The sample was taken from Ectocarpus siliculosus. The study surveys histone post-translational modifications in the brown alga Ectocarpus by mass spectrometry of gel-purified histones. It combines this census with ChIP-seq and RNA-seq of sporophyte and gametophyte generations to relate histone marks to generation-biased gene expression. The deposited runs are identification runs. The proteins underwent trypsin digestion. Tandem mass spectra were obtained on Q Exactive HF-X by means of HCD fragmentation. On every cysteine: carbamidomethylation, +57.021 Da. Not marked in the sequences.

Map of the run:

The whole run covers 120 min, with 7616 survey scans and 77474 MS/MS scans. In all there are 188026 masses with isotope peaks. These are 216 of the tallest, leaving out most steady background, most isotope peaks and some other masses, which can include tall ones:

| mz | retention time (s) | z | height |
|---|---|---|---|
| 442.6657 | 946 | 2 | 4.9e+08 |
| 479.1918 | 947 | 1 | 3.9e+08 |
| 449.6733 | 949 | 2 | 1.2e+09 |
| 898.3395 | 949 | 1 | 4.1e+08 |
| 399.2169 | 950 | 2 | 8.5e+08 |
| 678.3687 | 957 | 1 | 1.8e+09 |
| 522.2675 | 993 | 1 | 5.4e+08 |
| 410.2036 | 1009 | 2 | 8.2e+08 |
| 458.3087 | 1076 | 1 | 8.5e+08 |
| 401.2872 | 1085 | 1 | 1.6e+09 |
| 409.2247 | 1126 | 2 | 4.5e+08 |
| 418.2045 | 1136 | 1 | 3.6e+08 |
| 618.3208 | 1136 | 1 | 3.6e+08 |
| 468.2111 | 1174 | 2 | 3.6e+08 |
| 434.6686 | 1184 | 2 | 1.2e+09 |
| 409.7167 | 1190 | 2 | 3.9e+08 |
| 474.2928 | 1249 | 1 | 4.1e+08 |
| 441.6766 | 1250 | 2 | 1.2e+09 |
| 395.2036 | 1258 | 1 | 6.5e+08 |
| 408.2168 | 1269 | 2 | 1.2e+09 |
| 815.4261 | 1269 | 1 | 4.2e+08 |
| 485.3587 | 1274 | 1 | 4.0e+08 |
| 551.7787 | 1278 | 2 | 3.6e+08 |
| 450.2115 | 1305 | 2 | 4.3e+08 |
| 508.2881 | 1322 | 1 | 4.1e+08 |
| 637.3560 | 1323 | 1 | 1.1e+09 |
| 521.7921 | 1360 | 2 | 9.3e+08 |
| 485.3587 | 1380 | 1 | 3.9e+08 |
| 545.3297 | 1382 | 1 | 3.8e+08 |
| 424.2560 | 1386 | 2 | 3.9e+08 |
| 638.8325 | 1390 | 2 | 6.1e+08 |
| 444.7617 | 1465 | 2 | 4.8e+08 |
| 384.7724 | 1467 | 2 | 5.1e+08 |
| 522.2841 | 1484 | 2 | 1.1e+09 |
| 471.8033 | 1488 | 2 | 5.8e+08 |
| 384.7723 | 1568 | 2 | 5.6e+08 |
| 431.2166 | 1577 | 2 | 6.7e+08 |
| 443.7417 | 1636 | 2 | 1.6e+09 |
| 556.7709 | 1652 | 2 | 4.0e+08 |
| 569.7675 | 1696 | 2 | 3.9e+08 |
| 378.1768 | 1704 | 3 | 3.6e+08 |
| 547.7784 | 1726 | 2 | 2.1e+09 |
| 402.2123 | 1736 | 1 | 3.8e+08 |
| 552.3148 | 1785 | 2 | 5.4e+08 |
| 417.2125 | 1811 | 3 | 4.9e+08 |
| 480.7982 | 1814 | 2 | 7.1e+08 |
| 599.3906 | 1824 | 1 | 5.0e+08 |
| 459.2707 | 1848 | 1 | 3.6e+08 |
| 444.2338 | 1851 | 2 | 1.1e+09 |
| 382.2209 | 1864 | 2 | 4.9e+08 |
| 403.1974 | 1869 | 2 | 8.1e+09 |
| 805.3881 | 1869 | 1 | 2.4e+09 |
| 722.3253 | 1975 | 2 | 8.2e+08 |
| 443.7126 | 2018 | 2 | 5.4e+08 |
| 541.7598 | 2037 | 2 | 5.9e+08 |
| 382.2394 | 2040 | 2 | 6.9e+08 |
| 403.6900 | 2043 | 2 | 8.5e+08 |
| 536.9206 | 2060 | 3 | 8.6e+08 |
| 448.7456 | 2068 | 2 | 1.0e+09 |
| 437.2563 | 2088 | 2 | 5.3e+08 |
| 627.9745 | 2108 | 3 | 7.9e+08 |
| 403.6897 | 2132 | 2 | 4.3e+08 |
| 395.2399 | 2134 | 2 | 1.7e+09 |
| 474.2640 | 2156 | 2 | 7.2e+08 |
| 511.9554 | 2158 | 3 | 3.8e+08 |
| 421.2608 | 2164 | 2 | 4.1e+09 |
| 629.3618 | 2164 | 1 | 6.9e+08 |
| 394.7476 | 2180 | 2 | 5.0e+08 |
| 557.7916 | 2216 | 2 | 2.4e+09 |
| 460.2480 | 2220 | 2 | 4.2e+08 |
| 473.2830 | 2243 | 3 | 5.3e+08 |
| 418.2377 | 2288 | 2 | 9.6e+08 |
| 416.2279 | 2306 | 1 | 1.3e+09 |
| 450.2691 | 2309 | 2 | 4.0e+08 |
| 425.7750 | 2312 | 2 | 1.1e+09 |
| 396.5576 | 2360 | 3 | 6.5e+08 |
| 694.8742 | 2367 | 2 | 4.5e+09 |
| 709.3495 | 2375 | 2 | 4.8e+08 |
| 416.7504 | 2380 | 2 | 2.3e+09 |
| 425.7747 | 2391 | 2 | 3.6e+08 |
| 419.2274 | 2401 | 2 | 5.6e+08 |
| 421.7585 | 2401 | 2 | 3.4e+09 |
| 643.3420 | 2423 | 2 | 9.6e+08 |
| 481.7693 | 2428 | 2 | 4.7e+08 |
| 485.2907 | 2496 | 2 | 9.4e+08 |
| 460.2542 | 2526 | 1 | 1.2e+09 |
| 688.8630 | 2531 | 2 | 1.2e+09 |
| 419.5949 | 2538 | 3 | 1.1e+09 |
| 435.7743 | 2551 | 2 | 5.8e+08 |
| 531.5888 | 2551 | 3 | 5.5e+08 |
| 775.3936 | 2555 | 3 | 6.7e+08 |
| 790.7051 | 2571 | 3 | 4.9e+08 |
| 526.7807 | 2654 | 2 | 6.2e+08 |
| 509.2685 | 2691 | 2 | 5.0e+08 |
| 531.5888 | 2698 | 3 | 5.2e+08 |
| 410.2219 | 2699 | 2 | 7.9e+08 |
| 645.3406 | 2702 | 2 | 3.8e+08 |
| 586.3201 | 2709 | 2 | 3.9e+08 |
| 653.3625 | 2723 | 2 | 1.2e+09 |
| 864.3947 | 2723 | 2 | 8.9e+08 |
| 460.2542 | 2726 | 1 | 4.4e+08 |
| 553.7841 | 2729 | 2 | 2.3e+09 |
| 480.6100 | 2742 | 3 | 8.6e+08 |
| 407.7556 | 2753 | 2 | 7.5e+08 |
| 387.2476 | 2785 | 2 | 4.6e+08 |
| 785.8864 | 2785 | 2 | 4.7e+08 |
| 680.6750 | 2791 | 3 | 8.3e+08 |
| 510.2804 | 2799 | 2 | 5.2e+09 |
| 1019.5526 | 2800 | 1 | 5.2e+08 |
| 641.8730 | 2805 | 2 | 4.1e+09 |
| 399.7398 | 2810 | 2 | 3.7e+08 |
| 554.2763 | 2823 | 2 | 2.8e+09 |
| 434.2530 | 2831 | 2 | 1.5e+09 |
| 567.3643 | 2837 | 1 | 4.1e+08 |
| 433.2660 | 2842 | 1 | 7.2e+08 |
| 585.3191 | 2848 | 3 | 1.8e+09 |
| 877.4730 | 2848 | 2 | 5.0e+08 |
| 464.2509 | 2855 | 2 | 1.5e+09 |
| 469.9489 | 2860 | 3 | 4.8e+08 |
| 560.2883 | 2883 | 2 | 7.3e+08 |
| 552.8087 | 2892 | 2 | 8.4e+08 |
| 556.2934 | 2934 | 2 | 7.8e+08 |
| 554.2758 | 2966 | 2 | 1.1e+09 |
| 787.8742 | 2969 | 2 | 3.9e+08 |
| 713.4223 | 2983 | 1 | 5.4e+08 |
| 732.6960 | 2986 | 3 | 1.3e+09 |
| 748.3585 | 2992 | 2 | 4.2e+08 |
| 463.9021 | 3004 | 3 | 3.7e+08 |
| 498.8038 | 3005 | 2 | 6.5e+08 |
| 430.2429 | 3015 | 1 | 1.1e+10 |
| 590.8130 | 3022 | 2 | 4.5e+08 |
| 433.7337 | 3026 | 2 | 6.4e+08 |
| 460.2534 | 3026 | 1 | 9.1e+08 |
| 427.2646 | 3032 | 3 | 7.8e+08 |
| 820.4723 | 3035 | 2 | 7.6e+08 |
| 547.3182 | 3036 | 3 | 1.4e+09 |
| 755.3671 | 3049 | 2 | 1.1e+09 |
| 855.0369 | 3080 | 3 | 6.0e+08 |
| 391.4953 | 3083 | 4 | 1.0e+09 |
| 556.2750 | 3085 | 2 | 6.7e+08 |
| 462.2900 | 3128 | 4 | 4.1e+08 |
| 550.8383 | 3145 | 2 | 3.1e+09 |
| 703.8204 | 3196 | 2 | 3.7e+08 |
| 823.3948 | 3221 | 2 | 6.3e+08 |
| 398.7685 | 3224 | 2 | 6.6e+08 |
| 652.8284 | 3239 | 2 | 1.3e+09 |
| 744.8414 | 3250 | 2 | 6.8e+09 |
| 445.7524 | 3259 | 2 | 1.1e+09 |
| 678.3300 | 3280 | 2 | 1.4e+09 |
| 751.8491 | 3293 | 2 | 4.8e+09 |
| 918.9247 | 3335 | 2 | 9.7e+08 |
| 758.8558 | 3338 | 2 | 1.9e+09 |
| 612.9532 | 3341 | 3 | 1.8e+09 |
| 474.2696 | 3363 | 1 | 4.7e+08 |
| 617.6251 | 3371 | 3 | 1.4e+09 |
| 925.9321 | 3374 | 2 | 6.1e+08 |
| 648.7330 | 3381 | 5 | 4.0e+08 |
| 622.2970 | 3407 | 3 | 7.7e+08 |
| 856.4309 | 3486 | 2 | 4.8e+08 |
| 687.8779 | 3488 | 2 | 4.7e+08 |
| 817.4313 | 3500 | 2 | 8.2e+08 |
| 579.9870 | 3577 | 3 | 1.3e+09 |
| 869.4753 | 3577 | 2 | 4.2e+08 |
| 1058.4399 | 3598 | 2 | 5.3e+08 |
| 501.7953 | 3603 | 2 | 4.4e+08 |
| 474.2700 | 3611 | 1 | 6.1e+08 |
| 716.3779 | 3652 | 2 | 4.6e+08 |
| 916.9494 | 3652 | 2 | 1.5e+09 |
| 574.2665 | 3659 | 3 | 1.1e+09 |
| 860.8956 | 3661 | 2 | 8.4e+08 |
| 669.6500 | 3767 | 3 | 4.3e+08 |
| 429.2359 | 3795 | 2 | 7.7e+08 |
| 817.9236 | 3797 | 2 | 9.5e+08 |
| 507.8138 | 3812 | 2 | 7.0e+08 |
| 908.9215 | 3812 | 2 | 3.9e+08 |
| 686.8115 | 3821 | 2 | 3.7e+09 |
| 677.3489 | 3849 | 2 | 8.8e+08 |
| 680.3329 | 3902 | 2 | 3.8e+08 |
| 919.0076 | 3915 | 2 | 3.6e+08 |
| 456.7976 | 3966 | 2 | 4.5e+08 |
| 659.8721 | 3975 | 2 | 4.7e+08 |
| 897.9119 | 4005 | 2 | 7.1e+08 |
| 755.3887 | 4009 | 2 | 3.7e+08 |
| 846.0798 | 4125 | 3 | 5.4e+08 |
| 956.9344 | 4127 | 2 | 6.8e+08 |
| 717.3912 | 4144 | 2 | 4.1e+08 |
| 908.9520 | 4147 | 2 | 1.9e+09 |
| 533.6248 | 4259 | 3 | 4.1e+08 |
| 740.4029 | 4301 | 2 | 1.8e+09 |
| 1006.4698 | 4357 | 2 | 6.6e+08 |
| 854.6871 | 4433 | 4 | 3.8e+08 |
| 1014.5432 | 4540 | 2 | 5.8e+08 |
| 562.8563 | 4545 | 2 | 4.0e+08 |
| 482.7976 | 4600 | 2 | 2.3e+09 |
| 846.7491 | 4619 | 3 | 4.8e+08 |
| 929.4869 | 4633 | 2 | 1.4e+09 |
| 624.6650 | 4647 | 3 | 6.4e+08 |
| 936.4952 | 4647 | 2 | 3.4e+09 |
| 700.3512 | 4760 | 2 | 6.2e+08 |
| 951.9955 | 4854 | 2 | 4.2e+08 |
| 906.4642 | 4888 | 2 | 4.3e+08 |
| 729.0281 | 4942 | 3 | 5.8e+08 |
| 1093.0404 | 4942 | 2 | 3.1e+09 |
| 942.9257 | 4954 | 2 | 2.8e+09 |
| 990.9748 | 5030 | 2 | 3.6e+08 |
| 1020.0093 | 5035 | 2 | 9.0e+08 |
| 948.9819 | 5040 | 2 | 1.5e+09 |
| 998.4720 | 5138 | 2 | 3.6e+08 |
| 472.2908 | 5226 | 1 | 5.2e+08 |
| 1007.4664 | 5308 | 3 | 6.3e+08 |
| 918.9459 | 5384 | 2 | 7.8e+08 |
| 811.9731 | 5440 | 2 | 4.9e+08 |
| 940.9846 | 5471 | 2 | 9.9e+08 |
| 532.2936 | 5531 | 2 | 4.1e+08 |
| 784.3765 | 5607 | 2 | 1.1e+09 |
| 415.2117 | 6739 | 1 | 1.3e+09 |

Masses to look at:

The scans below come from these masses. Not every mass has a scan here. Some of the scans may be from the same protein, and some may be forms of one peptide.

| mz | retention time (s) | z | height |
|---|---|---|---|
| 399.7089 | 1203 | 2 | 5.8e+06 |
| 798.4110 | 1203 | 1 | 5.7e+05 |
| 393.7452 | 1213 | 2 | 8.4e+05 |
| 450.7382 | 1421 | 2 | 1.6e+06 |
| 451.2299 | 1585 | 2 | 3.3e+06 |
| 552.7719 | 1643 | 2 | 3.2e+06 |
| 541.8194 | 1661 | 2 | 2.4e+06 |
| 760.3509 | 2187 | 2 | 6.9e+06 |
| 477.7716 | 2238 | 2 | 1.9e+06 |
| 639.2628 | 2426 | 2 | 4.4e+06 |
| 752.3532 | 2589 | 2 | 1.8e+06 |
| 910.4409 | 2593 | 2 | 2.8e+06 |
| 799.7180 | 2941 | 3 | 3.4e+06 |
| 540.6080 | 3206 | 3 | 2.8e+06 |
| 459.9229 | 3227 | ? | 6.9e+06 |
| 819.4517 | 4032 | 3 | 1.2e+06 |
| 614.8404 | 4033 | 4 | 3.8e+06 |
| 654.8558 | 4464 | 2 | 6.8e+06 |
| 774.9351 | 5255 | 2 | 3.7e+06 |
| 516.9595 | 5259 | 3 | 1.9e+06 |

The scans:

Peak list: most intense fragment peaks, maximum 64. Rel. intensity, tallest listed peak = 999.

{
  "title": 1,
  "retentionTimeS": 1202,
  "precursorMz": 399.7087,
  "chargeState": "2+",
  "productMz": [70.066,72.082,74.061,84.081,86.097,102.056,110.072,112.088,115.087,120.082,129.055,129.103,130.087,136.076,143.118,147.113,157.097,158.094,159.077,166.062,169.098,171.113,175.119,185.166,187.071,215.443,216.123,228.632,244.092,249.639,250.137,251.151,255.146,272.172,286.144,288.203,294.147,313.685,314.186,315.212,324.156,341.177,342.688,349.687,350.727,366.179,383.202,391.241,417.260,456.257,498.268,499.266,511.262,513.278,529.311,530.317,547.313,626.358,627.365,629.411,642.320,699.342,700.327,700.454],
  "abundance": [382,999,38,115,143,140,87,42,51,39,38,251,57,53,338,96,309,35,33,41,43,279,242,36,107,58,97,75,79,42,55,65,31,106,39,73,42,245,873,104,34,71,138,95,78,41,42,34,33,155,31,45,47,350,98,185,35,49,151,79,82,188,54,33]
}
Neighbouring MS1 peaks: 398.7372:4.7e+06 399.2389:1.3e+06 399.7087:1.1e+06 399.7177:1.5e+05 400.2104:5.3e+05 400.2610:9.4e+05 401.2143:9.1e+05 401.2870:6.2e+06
Sequences that fit:
1. VGEGPSPR (prob. 99%)
Marked peaks: [(70.066, "imm(P)"), (72.082, "imm(V)"), (102.056, "imm(E)"), (112.088, "imm(R-NH3)"), (129.103, "a2"), (157.097, "b2"), (158.094, "y1-NH3"), (175.119, "y1"), (228.632, "y4^2"), (244.092, "internal GEG"), (255.146, "y2-NH3"), (272.172, "y2"), (456.257, "y4"), (513.278, "y5"), (642.320, "y6"), (699.342, "y7")]

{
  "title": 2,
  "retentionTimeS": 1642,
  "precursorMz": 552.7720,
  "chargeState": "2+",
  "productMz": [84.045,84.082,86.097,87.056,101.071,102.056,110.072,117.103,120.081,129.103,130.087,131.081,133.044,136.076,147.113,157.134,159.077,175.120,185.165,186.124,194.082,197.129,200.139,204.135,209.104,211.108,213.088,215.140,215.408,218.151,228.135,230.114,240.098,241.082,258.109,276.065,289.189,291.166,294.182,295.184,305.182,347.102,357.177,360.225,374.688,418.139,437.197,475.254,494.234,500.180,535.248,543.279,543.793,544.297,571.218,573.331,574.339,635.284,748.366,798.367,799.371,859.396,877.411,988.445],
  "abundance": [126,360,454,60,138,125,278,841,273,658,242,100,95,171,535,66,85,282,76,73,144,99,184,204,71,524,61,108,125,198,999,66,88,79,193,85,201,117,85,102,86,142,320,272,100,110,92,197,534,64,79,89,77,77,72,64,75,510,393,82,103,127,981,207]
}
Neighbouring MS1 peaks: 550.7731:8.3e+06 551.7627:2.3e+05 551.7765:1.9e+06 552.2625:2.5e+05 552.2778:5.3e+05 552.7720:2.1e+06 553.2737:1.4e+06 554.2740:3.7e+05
Sequences that fit:
1. VQEICDAAAK (prob. 99%)
Marked peaks: [(84.045, "imm(E-H2O)"), (84.082, "imm(K-NH3)"), (86.097, "imm(L/I)"), (101.071, "imm(Q)"), (102.056, "imm(E)"), (129.103, "y1-H2O"), (130.087, "y1-NH3"), (133.044, "imm(C(cam))"), (147.113, "y1"), (200.139, "a2"), (211.108, "b2-NH3"), (218.151, "y2"), (228.135, "b2"), (230.114, "internal QE-CO"), (240.098, "internal QE-H2O"), (258.109, "internal QE"), (276.065, "internal CD"), (289.189, "y3"), (347.102, "internal CDA"), (357.177, "b3"), (360.225, "y4"), (374.688, "y7^2"), (418.139, "internal CDAA"), (475.254, "y5"), (494.234, "y9-H2O^2"), (635.284, "y6"), (748.366, "y7"), (859.396, "y8-H2O"), (877.411, "y8"), (988.445, "y9-NH3")]

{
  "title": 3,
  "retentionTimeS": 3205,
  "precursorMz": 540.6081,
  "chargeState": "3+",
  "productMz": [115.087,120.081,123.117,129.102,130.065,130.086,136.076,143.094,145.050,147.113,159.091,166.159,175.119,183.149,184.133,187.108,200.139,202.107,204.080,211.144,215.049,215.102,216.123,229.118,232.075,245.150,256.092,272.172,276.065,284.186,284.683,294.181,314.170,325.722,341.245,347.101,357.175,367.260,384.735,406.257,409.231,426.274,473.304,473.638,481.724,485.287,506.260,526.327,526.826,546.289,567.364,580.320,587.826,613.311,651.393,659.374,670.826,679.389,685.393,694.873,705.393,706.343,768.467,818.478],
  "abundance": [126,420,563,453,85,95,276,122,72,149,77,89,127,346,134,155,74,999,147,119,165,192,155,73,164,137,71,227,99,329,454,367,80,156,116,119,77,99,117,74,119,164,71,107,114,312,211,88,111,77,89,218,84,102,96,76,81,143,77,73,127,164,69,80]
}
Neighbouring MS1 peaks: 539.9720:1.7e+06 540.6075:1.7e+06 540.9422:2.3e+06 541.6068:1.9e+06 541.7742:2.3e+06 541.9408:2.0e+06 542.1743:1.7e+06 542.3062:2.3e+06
Sequences that fit:
1. ACDVVEQIAKPDFK (prob. 99%)
Marked peaks: [(120.081, "imm(F)"), (129.102, "y1-H2O"), (130.086, "y1-NH3"), (147.113, "y1"), (204.080, "a2"), (232.075, "b2"), (294.181, "y2"), (347.101, "b3"), (506.260, "y4"), (587.826, "y10^2"), (694.873, "y12^2"), (705.393, "y6"), (818.478, "y7")]

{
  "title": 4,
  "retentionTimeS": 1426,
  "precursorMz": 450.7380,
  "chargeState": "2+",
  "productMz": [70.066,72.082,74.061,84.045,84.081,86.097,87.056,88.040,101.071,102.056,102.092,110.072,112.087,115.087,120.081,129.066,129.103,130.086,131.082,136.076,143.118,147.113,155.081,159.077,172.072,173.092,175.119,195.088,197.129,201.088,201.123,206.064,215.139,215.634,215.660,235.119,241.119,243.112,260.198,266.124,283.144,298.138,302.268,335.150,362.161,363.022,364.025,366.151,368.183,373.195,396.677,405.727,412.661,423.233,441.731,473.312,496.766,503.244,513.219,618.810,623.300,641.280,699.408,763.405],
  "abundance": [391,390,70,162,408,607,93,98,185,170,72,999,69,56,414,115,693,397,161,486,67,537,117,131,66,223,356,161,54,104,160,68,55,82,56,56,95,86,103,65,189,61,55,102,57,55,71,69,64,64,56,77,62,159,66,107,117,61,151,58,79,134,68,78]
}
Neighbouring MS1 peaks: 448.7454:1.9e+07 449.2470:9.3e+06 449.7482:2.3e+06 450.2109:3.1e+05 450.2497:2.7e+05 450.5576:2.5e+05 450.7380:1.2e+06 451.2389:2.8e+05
Sequences that fit:
1. HGNGFQIK (prob. 99%)
Marked peaks: [(84.045, "imm(Q-NH3)"), (84.081, "imm(K-NH3)"), (86.097, "imm(L/I)"), (87.056, "imm(N)"), (101.071, "imm(Q)"), (110.072, "imm(H)"), (120.081, "imm(F)"), (129.103, "y1-H2O"), (130.086, "y1-NH3"), (147.113, "y1"), (195.088, "b2"), (260.198, "y2"), (366.151, "b4"), (441.731, "p-H2O^2"), (513.219, "b5"), (641.280, "b6"), (763.405, "y7")]

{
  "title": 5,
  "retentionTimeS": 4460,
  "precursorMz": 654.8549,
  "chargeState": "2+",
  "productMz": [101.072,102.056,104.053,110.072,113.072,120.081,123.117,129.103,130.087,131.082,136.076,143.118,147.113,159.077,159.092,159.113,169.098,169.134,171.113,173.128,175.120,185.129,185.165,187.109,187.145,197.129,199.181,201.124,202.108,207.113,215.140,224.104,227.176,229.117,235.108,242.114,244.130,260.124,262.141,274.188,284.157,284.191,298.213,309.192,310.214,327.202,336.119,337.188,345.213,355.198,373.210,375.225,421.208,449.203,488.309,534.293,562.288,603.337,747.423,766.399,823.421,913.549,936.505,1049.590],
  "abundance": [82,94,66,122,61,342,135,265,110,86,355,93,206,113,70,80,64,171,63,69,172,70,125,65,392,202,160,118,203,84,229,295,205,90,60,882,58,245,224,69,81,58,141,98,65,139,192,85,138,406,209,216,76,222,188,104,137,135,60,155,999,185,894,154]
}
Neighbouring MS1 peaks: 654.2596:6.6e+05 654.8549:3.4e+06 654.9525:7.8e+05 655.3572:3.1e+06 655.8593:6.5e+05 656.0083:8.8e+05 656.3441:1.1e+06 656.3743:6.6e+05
Sequences that fit:
1. ASTILGYDLLDK (prob. 99%)
Marked peaks: [(129.103, "y1-H2O"), (130.087, "y1-NH3"), (131.082, "a2"), (136.076, "imm(Y)"), (143.118, "internal LG-CO"), (147.113, "y1"), (159.077, "b2"), (171.113, "internal LG"), (187.145, "internal TI-CO"), (197.129, "internal TI-H2O"), (199.181, "internal IL-CO"), (201.124, "internal DL-CO"), (215.140, "internal TI"), (227.176, "internal IL"), (229.117, "internal DL"), (242.114, "b3-H2O"), (244.130, "y2-H2O"), (260.124, "b3"), (262.141, "y2"), (336.119, "internal GYD"), (345.213, "a4"), (355.198, "b4-H2O"), (373.210, "b4"), (375.225, "y3"), (449.203, "internal LGYD"), (488.309, "y4"), (603.337, "y5"), (766.399, "y6"), (823.421, "y7"), (936.505, "y8"), (1049.590, "y9")]

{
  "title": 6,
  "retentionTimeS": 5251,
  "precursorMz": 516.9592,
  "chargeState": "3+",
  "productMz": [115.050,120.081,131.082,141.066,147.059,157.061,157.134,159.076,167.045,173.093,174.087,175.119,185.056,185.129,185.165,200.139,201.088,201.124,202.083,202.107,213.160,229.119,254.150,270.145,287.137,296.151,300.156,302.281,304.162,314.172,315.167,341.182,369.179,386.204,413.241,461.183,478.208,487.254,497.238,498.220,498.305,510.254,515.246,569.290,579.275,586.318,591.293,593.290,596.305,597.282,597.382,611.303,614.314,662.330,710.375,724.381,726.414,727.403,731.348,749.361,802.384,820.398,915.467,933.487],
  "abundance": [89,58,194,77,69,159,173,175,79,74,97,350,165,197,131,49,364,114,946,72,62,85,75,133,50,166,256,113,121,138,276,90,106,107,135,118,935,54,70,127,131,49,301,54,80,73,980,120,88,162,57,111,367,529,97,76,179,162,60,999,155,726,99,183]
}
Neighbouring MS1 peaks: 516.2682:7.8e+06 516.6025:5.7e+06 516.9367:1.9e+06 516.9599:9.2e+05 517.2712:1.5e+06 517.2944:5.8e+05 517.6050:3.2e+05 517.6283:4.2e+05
Sequences that fit:
1. RDILVEVLTSFEK (prob. 90%)
Marked peaks: [(120.081, "imm(F)"), (413.241, "b7^2"), (498.305, "b4"), (510.254, "y4"), (593.290, "y5-H2O"), (597.382, "b5"), (611.303, "y5"), (724.381, "y6"), (726.414, "b6")]

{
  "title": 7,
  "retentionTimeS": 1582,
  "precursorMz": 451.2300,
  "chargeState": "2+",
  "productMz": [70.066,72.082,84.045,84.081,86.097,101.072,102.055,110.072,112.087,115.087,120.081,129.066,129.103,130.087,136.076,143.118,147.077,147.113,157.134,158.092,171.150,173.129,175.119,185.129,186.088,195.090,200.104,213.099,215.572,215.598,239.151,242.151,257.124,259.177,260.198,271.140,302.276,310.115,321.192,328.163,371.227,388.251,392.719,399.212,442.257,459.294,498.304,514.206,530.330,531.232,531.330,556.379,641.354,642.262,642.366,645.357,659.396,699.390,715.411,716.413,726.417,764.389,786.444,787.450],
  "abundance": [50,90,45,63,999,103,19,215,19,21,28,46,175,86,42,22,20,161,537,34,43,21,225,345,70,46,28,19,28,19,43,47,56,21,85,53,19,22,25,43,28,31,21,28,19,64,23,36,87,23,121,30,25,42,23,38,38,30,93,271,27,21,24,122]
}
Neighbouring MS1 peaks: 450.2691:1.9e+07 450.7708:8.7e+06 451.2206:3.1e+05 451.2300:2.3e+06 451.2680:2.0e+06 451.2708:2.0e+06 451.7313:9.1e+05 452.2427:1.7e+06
Against scan 4, the neutral mass is about 0.98 Da heavier. Recurring here: scan 4's b2, y1 and y2. Shifted by that mass: scan 4's b5 to 514.206, b6 to 642.262, y7 to 764.389.
Sequences that fit:
1. HGN[Deamidated]GFQIK (prob. 80%)
2. none of these (prob. 20%)
Marked peaks: [(84.045, "imm(Q-NH3)"), (84.081, "imm(K-NH3)"), (86.097, "imm(L/I)"), (101.072, "imm(Q)"), (110.072, "imm(H)"), (120.081, "imm(F)"), (129.103, "y1-H2O"), (130.087, "y1-NH3"), (147.113, "y1"), (195.090, "b2"), (260.198, "y2"), (310.115, "b3"), (371.227, "y3-NH3"), (388.251, "y3"), (514.206, "b5"), (642.262, "b6"), (764.389, "y7")]

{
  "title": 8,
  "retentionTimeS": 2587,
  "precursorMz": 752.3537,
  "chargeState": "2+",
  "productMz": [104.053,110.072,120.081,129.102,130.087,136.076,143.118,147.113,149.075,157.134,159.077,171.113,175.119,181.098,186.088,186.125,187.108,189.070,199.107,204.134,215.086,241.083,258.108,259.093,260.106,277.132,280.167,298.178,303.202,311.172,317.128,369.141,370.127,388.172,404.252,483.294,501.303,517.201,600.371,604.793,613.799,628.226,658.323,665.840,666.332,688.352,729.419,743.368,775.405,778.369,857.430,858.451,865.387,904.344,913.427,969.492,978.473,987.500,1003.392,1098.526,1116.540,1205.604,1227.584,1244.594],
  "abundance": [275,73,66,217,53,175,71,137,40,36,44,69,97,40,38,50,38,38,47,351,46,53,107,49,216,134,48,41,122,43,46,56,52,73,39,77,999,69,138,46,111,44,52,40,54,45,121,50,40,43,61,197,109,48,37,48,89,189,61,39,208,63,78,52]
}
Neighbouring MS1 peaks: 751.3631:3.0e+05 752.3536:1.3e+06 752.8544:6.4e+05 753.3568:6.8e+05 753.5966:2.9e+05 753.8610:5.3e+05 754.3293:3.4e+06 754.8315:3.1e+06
Sequences that fit:
1. AGMQEEEEVPTVGK (prob. 99%)
Marked peaks: [(104.053, "imm(M)"), (129.102, "y1-H2O"), (130.087, "y1-NH3"), (147.113, "y1"), (171.113, "internal PT-CO"), (181.098, "internal PT-H2O"), (186.125, "y2-H2O"), (187.108, "y2-NH3"), (189.070, "internal GM"), (199.107, "internal PT"), (204.134, "y2"), (241.083, "internal EE-H2O"), (258.108, "internal QE"), (259.093, "internal EE"), (260.106, "b3"), (280.167, "internal VPT-H2O"), (298.178, "internal VPT"), (303.202, "y3"), (317.128, "internal GMQ"), (404.252, "y4"), (483.294, "y5-H2O"), (501.303, "y5"), (517.201, "b5"), (600.371, "y6"), (613.799, "y11-H2O^2"), (729.419, "y7"), (858.451, "y8"), (904.344, "b8"), (969.492, "y9-H2O"), (987.500, "y9"), (1003.392, "b9"), (1098.526, "y10-H2O"), (1116.540, "y10"), (1227.584, "y11-NH3"), (1244.594, "y11")]

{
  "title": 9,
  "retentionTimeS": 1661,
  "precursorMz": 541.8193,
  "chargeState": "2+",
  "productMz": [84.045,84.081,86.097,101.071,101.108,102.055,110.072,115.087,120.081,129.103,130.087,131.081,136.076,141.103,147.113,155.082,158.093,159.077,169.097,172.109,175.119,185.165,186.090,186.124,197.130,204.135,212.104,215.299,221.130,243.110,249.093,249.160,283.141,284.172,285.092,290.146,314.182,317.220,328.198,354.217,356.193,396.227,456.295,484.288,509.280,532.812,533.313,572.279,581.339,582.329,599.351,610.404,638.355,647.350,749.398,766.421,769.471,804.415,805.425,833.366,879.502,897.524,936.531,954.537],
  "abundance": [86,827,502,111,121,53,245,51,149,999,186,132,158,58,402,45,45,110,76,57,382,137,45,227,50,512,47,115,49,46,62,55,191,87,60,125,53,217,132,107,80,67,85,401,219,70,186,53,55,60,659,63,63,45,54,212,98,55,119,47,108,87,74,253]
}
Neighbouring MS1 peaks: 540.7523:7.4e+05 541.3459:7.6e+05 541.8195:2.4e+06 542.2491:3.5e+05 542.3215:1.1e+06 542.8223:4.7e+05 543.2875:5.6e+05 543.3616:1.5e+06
Sequences that fit:
1. KGGAGLPGQLGK (prob. 99%)
Marked peaks: [(84.045, "imm(Q-NH3)"), (84.081, "imm(K-NH3)"), (86.097, "imm(L/I)"), (101.071, "imm(Q)"), (101.108, "a1"), (129.103, "y1-H2O"), (130.087, "y1-NH3"), (147.113, "y1"), (155.082, "internal PG"), (169.097, "b2-NH3"), (186.124, "b2"), (204.135, "y2"), (243.110, "internal GGAG"), (283.141, "internal PGQ"), (314.182, "b4"), (317.220, "y3"), (356.193, "internal GQLG"), (396.227, "internal LPGQ"), (456.295, "a6"), (484.288, "b6"), (532.812, "p-H2O^2"), (533.313, "p-NH3^2"), (581.339, "b7"), (582.329, "y6-NH3"), (599.351, "y6"), (638.355, "b8"), (749.398, "b9-NH3"), (766.421, "b9"), (879.502, "b10"), (897.524, "y10"), (936.531, "b11"), (954.537, "y11")]

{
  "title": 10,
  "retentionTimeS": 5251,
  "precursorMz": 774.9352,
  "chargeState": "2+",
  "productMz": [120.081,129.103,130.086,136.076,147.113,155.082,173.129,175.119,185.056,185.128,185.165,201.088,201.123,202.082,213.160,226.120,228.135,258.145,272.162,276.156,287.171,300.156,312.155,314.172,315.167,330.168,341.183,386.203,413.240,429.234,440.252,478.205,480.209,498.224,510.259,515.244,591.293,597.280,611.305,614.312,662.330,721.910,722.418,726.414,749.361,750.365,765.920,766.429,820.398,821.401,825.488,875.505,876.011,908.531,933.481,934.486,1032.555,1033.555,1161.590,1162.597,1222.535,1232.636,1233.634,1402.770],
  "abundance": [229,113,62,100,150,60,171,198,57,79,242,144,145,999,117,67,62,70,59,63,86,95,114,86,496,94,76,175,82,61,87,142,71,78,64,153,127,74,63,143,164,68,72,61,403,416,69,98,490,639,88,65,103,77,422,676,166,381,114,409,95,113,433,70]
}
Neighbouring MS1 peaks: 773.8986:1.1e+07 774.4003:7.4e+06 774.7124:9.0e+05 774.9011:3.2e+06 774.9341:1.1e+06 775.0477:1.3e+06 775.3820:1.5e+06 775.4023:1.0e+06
The same neutral mass as scan 6, at another charge and at about the same time. Shared peaks include scan 6's b6, b7^2, y4 and y5.
Sequences that fit:
1. RDILVEVLTSFEK (prob. 99%)
Marked peaks: [(120.081, "imm(F)"), (129.103, "y1-H2O"), (130.086, "y1-NH3"), (147.113, "y1"), (258.145, "y2-H2O"), (276.156, "y2"), (413.240, "b7^2"), (510.259, "y4"), (611.305, "y5"), (726.414, "b6"), (765.920, "p-H2O^2"), (766.429, "p-NH3^2"), (825.488, "b7"), (934.486, "y8-H2O"), (1033.555, "y9-H2O"), (1402.770, "b12")]

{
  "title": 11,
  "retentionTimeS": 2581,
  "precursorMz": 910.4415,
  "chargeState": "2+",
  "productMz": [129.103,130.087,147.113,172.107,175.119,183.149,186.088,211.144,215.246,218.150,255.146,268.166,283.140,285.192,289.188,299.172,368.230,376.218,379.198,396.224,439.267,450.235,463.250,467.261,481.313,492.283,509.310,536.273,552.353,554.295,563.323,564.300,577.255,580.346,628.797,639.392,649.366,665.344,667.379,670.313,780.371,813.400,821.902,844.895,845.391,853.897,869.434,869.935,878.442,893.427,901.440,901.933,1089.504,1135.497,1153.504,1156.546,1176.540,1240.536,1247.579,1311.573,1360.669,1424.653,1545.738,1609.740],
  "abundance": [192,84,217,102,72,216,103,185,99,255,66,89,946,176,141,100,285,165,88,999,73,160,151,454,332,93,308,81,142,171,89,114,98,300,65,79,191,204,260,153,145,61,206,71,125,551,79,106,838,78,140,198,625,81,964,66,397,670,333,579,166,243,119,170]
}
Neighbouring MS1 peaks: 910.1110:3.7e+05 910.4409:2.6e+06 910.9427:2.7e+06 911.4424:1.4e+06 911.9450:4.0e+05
Sequences that fit:
1. LPGQLASPM[Oxidation]EDTTSSAAK (prob. 99%)
Marked peaks: [(129.103, "y1-H2O"), (130.087, "y1-NH3"), (147.113, "y1"), (183.149, "a2"), (186.088, "internal GQ"), (211.144, "b2"), (218.150, "y2"), (268.166, "b3"), (283.140, "internal PGQ"), (289.188, "y3"), (299.172, "internal GQL"), (368.230, "a4"), (376.218, "y4"), (379.198, "b4-NH3"), (396.224, "b4"), (463.250, "y5"), (467.261, "internal PGQLA"), (481.313, "a5"), (492.283, "b5-NH3"), (509.310, "b5"), (552.353, "a6"), (554.295, "internal PGQLAS"), (563.323, "b6-NH3"), (564.300, "y6"), (577.255, "y11^2"), (580.346, "b6"), (649.366, "b7-H2O"), (665.344, "y7"), (667.379, "b7"), (780.371, "y8"), (821.902, "y17-CH4SO^2"), (844.895, "y17-H2O^2"), (845.391, "y17-NH3^2"), (853.897, "y17^2"), (878.442, "p-CH4SO^2"), (901.440, "p-H2O^2"), (901.933, "p-NH3^2"), (1089.504, "y11-CH4SO"), (1135.497, "y11-H2O"), (1153.504, "y11"), (1176.540, "y12-CH4SO"), (1240.536, "y12"), (1247.579, "y13-CH4SO"), (1311.573, "y13"), (1424.653, "y14"), (1545.738, "y16-CH4SO"), (1609.740, "y16")]

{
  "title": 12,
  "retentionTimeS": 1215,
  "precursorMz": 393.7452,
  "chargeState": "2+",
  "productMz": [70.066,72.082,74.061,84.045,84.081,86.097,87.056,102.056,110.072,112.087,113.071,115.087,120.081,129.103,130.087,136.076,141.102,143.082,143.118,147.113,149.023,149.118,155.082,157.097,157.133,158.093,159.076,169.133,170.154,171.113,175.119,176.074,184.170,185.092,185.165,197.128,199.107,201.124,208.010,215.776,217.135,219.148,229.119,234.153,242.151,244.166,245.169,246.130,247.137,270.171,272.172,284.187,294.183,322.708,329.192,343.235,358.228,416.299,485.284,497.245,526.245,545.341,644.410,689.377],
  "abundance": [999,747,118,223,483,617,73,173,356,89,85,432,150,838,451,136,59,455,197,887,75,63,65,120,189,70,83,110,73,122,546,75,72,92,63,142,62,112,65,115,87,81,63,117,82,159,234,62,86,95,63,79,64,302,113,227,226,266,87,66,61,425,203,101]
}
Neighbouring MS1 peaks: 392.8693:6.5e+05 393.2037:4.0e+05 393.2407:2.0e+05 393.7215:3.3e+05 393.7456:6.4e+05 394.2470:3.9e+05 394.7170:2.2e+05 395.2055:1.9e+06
Sequences that fit:
1. AAVEKLR (prob. 90%)
Marked peaks: [(72.082, "imm(V)"), (84.045, "imm(E-H2O)"), (84.081, "imm(K-NH3)"), (86.097, "imm(L/I)"), (102.056, "imm(E)"), (112.087, "imm(R-NH3)"), (115.087, "a2"), (143.082, "b2"), (158.093, "y1-NH3"), (175.119, "y1"), (242.151, "b3"), (322.708, "y5^2"), (358.228, "y6^2"), (416.299, "y3"), (545.341, "y4"), (644.410, "y5")]

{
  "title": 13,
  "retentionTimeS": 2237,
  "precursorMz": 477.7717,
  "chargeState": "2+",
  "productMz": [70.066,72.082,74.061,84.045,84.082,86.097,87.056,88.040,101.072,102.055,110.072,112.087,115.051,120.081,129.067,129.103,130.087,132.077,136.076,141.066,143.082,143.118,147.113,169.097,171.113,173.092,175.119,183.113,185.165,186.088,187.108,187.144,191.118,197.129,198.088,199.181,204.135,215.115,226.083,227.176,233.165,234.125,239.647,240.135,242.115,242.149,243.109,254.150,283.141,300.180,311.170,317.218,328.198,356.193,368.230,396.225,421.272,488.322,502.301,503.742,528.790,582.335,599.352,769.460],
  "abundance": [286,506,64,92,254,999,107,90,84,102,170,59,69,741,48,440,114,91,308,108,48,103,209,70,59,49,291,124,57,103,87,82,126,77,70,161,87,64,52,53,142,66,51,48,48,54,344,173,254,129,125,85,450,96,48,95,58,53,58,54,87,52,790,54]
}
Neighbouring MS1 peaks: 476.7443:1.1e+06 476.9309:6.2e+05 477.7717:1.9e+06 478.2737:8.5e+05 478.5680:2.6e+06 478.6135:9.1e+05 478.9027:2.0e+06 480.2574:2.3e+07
Relative to scan 9, the neutral mass is about 128.10 Da lighter. Recurring here: scan 9's y1, y2, y3 and y6. Moved by the same mass: scan 9's b4 to 186.088 (b3 here), b6 to 356.193 (b5 here).
Sequences that fit:
1. GGAGLPGQLGK (prob. 99%)
Marked peaks: [(70.066, "imm(P)"), (84.045, "imm(Q-NH3)"), (84.082, "imm(K-NH3)"), (86.097, "imm(L/I)"), (87.056, "a2"), (101.072, "imm(Q)"), (115.051, "b2"), (129.103, "y1-H2O"), (130.087, "y1-NH3"), (147.113, "y1"), (186.088, "b3"), (187.108, "y2-NH3"), (204.135, "y2"), (215.115, "a4"), (242.149, "internal AGL"), (243.109, "b4"), (283.141, "internal PGQ"), (300.180, "y6^2"), (317.218, "y3"), (328.198, "a5"), (356.193, "b5"), (396.225, "internal LPGQ"), (502.301, "y5"), (599.352, "y6"), (769.460, "y8")]

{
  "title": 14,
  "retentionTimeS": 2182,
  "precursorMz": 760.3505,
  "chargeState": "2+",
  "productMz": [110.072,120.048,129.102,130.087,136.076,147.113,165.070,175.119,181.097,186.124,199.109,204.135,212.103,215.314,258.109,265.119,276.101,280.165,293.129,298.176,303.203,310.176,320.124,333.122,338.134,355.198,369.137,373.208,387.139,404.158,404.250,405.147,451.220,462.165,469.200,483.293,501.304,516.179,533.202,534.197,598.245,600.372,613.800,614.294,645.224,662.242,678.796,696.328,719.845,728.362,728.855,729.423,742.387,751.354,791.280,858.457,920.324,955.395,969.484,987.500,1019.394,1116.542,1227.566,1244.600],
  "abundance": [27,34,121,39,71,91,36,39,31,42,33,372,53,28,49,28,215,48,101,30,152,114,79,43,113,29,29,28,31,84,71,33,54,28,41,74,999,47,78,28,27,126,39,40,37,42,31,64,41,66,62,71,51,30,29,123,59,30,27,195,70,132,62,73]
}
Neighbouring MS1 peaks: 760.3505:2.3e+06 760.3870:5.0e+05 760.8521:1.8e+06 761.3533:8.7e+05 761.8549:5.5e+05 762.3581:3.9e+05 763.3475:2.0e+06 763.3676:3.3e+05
Compared with scan 8, this peptide measures about 15.99 Da heavier. Recurring here: scan 8's y3, y4, y5, y6, y8, y9, y10 and y11. Shifted by that mass: that scan's b3 to 276.101, b5 to 533.202, b8 to 920.324, b9 to 1019.394.
Sequences that fit:
1. AGM[Oxidation]QEEEEVPTVGK (prob. 99%)
Marked peaks: [(129.102, "y1-H2O"), (130.087, "y1-NH3"), (147.113, "y1"), (181.097, "internal PT-H2O"), (186.124, "y2-H2O"), (199.109, "internal PT"), (204.135, "y2"), (212.103, "b3-CH4SO"), (258.109, "internal QE"), (276.101, "b3"), (280.165, "internal VPT-H2O"), (298.176, "internal VPT"), (303.203, "y3"), (333.122, "internal GM[Oxidation]Q"), (355.198, "internal PTVG"), (404.158, "b4"), (404.250, "y4"), (405.147, "internal M[Oxidation]QE"), (462.165, "internal GM[Oxidation]QE"), (483.293, "y5-H2O"), (501.304, "y5"), (516.179, "b5-NH3"), (533.202, "b5"), (598.245, "b6-CH4SO"), (600.372, "y6"), (613.800, "y11-H2O^2"), (614.294, "y11-NH3^2"), (645.224, "b6-NH3"), (662.242, "b6"), (696.328, "y12^2"), (791.280, "b7"), (858.457, "y8"), (920.324, "b8"), (955.395, "b9-CH4SO"), (969.484, "y9-H2O"), (987.500, "y9"), (1019.394, "b9"), (1116.542, "y10"), (1227.566, "y11-NH3"), (1244.600, "y11")]

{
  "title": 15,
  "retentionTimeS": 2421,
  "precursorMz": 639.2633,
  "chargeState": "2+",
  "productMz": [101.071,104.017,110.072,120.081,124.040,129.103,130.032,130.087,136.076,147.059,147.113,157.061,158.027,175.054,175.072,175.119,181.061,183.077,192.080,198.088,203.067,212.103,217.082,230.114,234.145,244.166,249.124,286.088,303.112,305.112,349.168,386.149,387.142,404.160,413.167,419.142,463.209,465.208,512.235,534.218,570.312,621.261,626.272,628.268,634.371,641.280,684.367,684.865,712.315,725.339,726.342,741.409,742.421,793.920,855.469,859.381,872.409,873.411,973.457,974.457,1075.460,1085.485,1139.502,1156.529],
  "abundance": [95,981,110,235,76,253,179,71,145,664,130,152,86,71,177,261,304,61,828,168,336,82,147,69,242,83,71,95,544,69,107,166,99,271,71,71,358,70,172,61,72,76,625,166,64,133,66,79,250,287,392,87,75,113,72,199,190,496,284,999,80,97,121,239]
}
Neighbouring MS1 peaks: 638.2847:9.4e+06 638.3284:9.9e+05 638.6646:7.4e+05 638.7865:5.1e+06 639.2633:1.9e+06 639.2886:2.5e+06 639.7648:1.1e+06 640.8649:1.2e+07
Sequences that fit:
1. SDTDFAEYDSK (prob. 99%)
Marked peaks: [(120.081, "imm(F)"), (129.103, "y1-H2O"), (130.087, "y1-NH3"), (136.076, "imm(Y)"), (147.113, "y1"), (175.072, "a2"), (203.067, "b2"), (234.145, "y2"), (419.142, "b4"), (512.235, "y4"), (641.280, "y5"), (712.315, "y6"), (859.381, "y7"), (1075.460, "y9")]

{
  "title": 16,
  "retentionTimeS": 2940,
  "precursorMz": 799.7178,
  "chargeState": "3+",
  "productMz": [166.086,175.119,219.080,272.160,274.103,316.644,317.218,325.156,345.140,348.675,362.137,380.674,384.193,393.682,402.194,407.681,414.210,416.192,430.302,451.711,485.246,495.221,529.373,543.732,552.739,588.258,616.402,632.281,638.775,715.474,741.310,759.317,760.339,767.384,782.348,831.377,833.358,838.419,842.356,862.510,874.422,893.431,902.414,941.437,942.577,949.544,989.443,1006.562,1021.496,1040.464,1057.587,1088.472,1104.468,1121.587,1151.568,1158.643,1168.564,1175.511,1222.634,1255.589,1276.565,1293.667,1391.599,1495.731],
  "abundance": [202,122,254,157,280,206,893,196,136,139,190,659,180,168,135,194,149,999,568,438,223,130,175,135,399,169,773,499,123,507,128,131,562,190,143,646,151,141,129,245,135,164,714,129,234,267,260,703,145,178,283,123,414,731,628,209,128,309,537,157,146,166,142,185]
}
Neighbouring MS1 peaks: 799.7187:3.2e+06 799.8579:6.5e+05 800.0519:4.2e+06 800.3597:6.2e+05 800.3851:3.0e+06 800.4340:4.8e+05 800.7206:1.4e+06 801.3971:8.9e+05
Sequences that fit:
1. ARGEAM[Oxidation]QAASDATDGSM[Oxidation]VSVIGLK (prob. 99%)
Marked peaks: [(219.080, "internal AM[Oxidation]"), (274.103, "internal ASD"), (316.644, "b6^2"), (317.218, "y3"), (345.140, "internal AASD"), (380.674, "b7^2"), (407.681, "b8-NH3^2"), (414.210, "b4"), (416.192, "b8^2"), (430.302, "y4"), (451.711, "b9^2"), (485.246, "b5"), (529.373, "y5"), (543.732, "b11-H2O^2"), (552.739, "b11^2"), (588.258, "b12^2"), (616.402, "y6"), (632.281, "b6"), (715.474, "y7"), (759.317, "b16-H2O^2"), (760.339, "b7"), (767.384, "b8-CH4SO"), (831.377, "b8"), (838.419, "b9-CH4SO"), (862.510, "y8"), (874.422, "y18-H2O^2"), (902.414, "b9"), (949.544, "y9"), (989.443, "b10"), (1006.562, "y10"), (1057.587, "y11-CH4SO"), (1104.468, "b11"), (1121.587, "y11"), (1158.643, "y12-CH4SO"), (1175.511, "b12"), (1222.634, "y12"), (1276.565, "b13"), (1293.667, "y13"), (1495.731, "y15")]

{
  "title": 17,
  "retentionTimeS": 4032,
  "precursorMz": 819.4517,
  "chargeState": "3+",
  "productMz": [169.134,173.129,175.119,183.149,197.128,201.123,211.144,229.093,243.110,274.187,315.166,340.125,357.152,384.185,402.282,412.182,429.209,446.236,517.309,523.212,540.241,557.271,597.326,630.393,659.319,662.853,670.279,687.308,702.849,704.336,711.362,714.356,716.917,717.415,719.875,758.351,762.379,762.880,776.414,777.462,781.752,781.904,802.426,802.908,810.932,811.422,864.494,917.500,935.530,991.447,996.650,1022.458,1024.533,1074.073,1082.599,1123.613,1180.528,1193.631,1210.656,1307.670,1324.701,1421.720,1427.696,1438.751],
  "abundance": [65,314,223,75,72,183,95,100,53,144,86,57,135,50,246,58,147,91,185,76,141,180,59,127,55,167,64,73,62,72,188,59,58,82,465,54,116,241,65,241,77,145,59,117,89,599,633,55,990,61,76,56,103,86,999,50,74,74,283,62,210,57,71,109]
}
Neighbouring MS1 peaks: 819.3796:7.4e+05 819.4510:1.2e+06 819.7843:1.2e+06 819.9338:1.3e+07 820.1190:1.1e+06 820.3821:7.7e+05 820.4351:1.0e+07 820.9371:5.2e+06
Sequences that fit:
1. IPVVSNVDAEPHSDPAVIKDILK (prob. 60%)
2. none of these (prob. 40%)
Marked peaks: [(183.149, "a2"), (211.144, "b2"), (716.917, "y13^2"), (717.415, "y13^2 isotope"), (996.650, "y9"), (1024.533, "b10"), (1074.073, "y20^2"), (1123.613, "y21^2")]
Further peaks fit a co-eluting peptide: SLNNQFASFIDKVR (2+), giving y1 175.119, b2 201.123, y2 274.187, b3 315.166, y3 402.282, b4 429.209, y4 517.309, b5 557.271, y5 630.393, b6 704.336, y6 777.462, y7 864.494, y8 935.530, y9 1082.599, y10 1210.656, y11 1324.701, y12 1438.751

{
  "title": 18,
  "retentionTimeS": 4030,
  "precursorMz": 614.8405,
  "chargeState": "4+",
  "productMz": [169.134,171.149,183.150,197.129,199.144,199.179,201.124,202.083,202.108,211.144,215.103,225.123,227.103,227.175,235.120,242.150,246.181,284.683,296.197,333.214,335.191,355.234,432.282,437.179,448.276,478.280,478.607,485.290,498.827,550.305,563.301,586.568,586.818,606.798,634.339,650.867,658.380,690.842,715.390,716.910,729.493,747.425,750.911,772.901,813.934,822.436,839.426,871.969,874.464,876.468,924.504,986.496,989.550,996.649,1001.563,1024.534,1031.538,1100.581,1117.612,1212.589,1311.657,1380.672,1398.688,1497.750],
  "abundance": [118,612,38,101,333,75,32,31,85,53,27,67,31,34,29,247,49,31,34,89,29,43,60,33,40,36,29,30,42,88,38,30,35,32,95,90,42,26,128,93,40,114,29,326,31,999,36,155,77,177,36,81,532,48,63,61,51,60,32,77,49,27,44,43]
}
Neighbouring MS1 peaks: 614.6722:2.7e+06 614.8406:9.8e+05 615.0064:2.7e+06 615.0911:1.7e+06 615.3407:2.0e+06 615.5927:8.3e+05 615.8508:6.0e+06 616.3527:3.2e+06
Sequences that fit:
1. IPVVSNVDAEPHSDPAVIKDILK (prob. 60%)
2. none of these (prob. 40%)
Marked peaks: [(183.150, "a2"), (211.144, "b2"), (478.280, "y13^3"), (498.827, "y9^2"), (586.568, "y22^4"), (586.818, "y22^4 isotope"), (716.910, "y13^2"), (729.493, "y6"), (874.464, "y16^2"), (996.649, "y9"), (1024.534, "b10")]
Further peaks fit a co-eluting peptide: VVVDELRPEFPEVSVK (3+), giving b2 199.144, y2 246.181, y3 333.214, y4 432.282, y6 658.380, y9 1031.538

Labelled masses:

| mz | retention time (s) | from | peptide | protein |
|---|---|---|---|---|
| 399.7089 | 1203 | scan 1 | VGEGPSPR | peptidylprolyl isomerase (D7G8Q7) |
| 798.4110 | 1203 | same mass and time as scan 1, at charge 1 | VGEGPSPR | peptidylprolyl isomerase (D7G8Q7) |
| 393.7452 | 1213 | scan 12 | AAVEKLR | Malonyl-CoA:ACP transacylase (D8LN46) |
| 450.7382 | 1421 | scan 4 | HGNGFQIK | peptidylprolyl isomerase (D7G8Q7) |
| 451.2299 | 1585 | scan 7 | HGN[Deamidated]GFQIK (uncertain) | peptidylprolyl isomerase (D7G8Q7), if the peptide is right |
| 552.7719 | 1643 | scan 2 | VQEICDAAAK | Malonyl-CoA:ACP transacylase (D8LN46) |
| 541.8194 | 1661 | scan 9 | KGGAGLPGQLGK | peptidylprolyl isomerase (D7G8Q7) |
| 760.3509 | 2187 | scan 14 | AGM[Oxidation]QEEEEVPTVGK | peptidylprolyl isomerase (D7G8Q7) |
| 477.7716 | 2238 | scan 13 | GGAGLPGQLGK | peptidylprolyl isomerase (D7G8Q7) |
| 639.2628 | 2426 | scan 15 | SDTDFAEYDSK | Malonyl-CoA:ACP transacylase (D8LN46) |
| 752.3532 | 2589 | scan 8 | AGMQEEEEVPTVGK | peptidylprolyl isomerase (D7G8Q7) |
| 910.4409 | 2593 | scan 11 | LPGQLASPM[Oxidation]EDTTSSAAK | peptidylprolyl isomerase (D7G8Q7) |
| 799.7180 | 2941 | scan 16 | ARGEAM[Oxidation]QAASDATDGSM[Oxidation]VSVIGLK | Malonyl-CoA:ACP transacylase (D8LN46) |
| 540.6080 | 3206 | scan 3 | ACDVVEQIAKPDFK | Malonyl-CoA:ACP transacylase (D8LN46) |
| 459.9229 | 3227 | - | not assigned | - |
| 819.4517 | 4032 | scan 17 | IPVVSNVDAEPHSDPAVIKDILK (uncertain) | Malonyl-CoA:ACP transacylase (D8LN46), if the peptide is right |
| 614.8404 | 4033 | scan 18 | IPVVSNVDAEPHSDPAVIKDILK (uncertain) | Malonyl-CoA:ACP transacylase (D8LN46), if the peptide is right |
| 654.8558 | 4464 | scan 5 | ASTILGYDLLDK | Malonyl-CoA:ACP transacylase (D8LN46) |
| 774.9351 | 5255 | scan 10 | RDILVEVLTSFEK | peptidylprolyl isomerase (D7G8Q7) |
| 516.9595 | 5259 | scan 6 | RDILVEVLTSFEK | peptidylprolyl isomerase (D7G8Q7) |

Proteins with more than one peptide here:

- Scans 1, 4, 6, 8, 9, 10, 11, 13 and 14: 7 peptides of peptidylprolyl isomerase (Esi_0091_0062, D7G8Q7). These scans cover residues 107-120, 133-140, 178-185, 225-237 and 291-320 of its 325 residues. Scan 7 may belong here too.
- Scans 2, 3, 5, 12, 15 and 16: 6 peptides of Malonyl-CoA:ACP transacylase (Esi_0043_0063, D8LN46). These scans cover residues 4-14, 47-58, 83-89, 131-154, 158-167 and 192-205 of its 317 residues. Scans 17 and 18 may belong here too.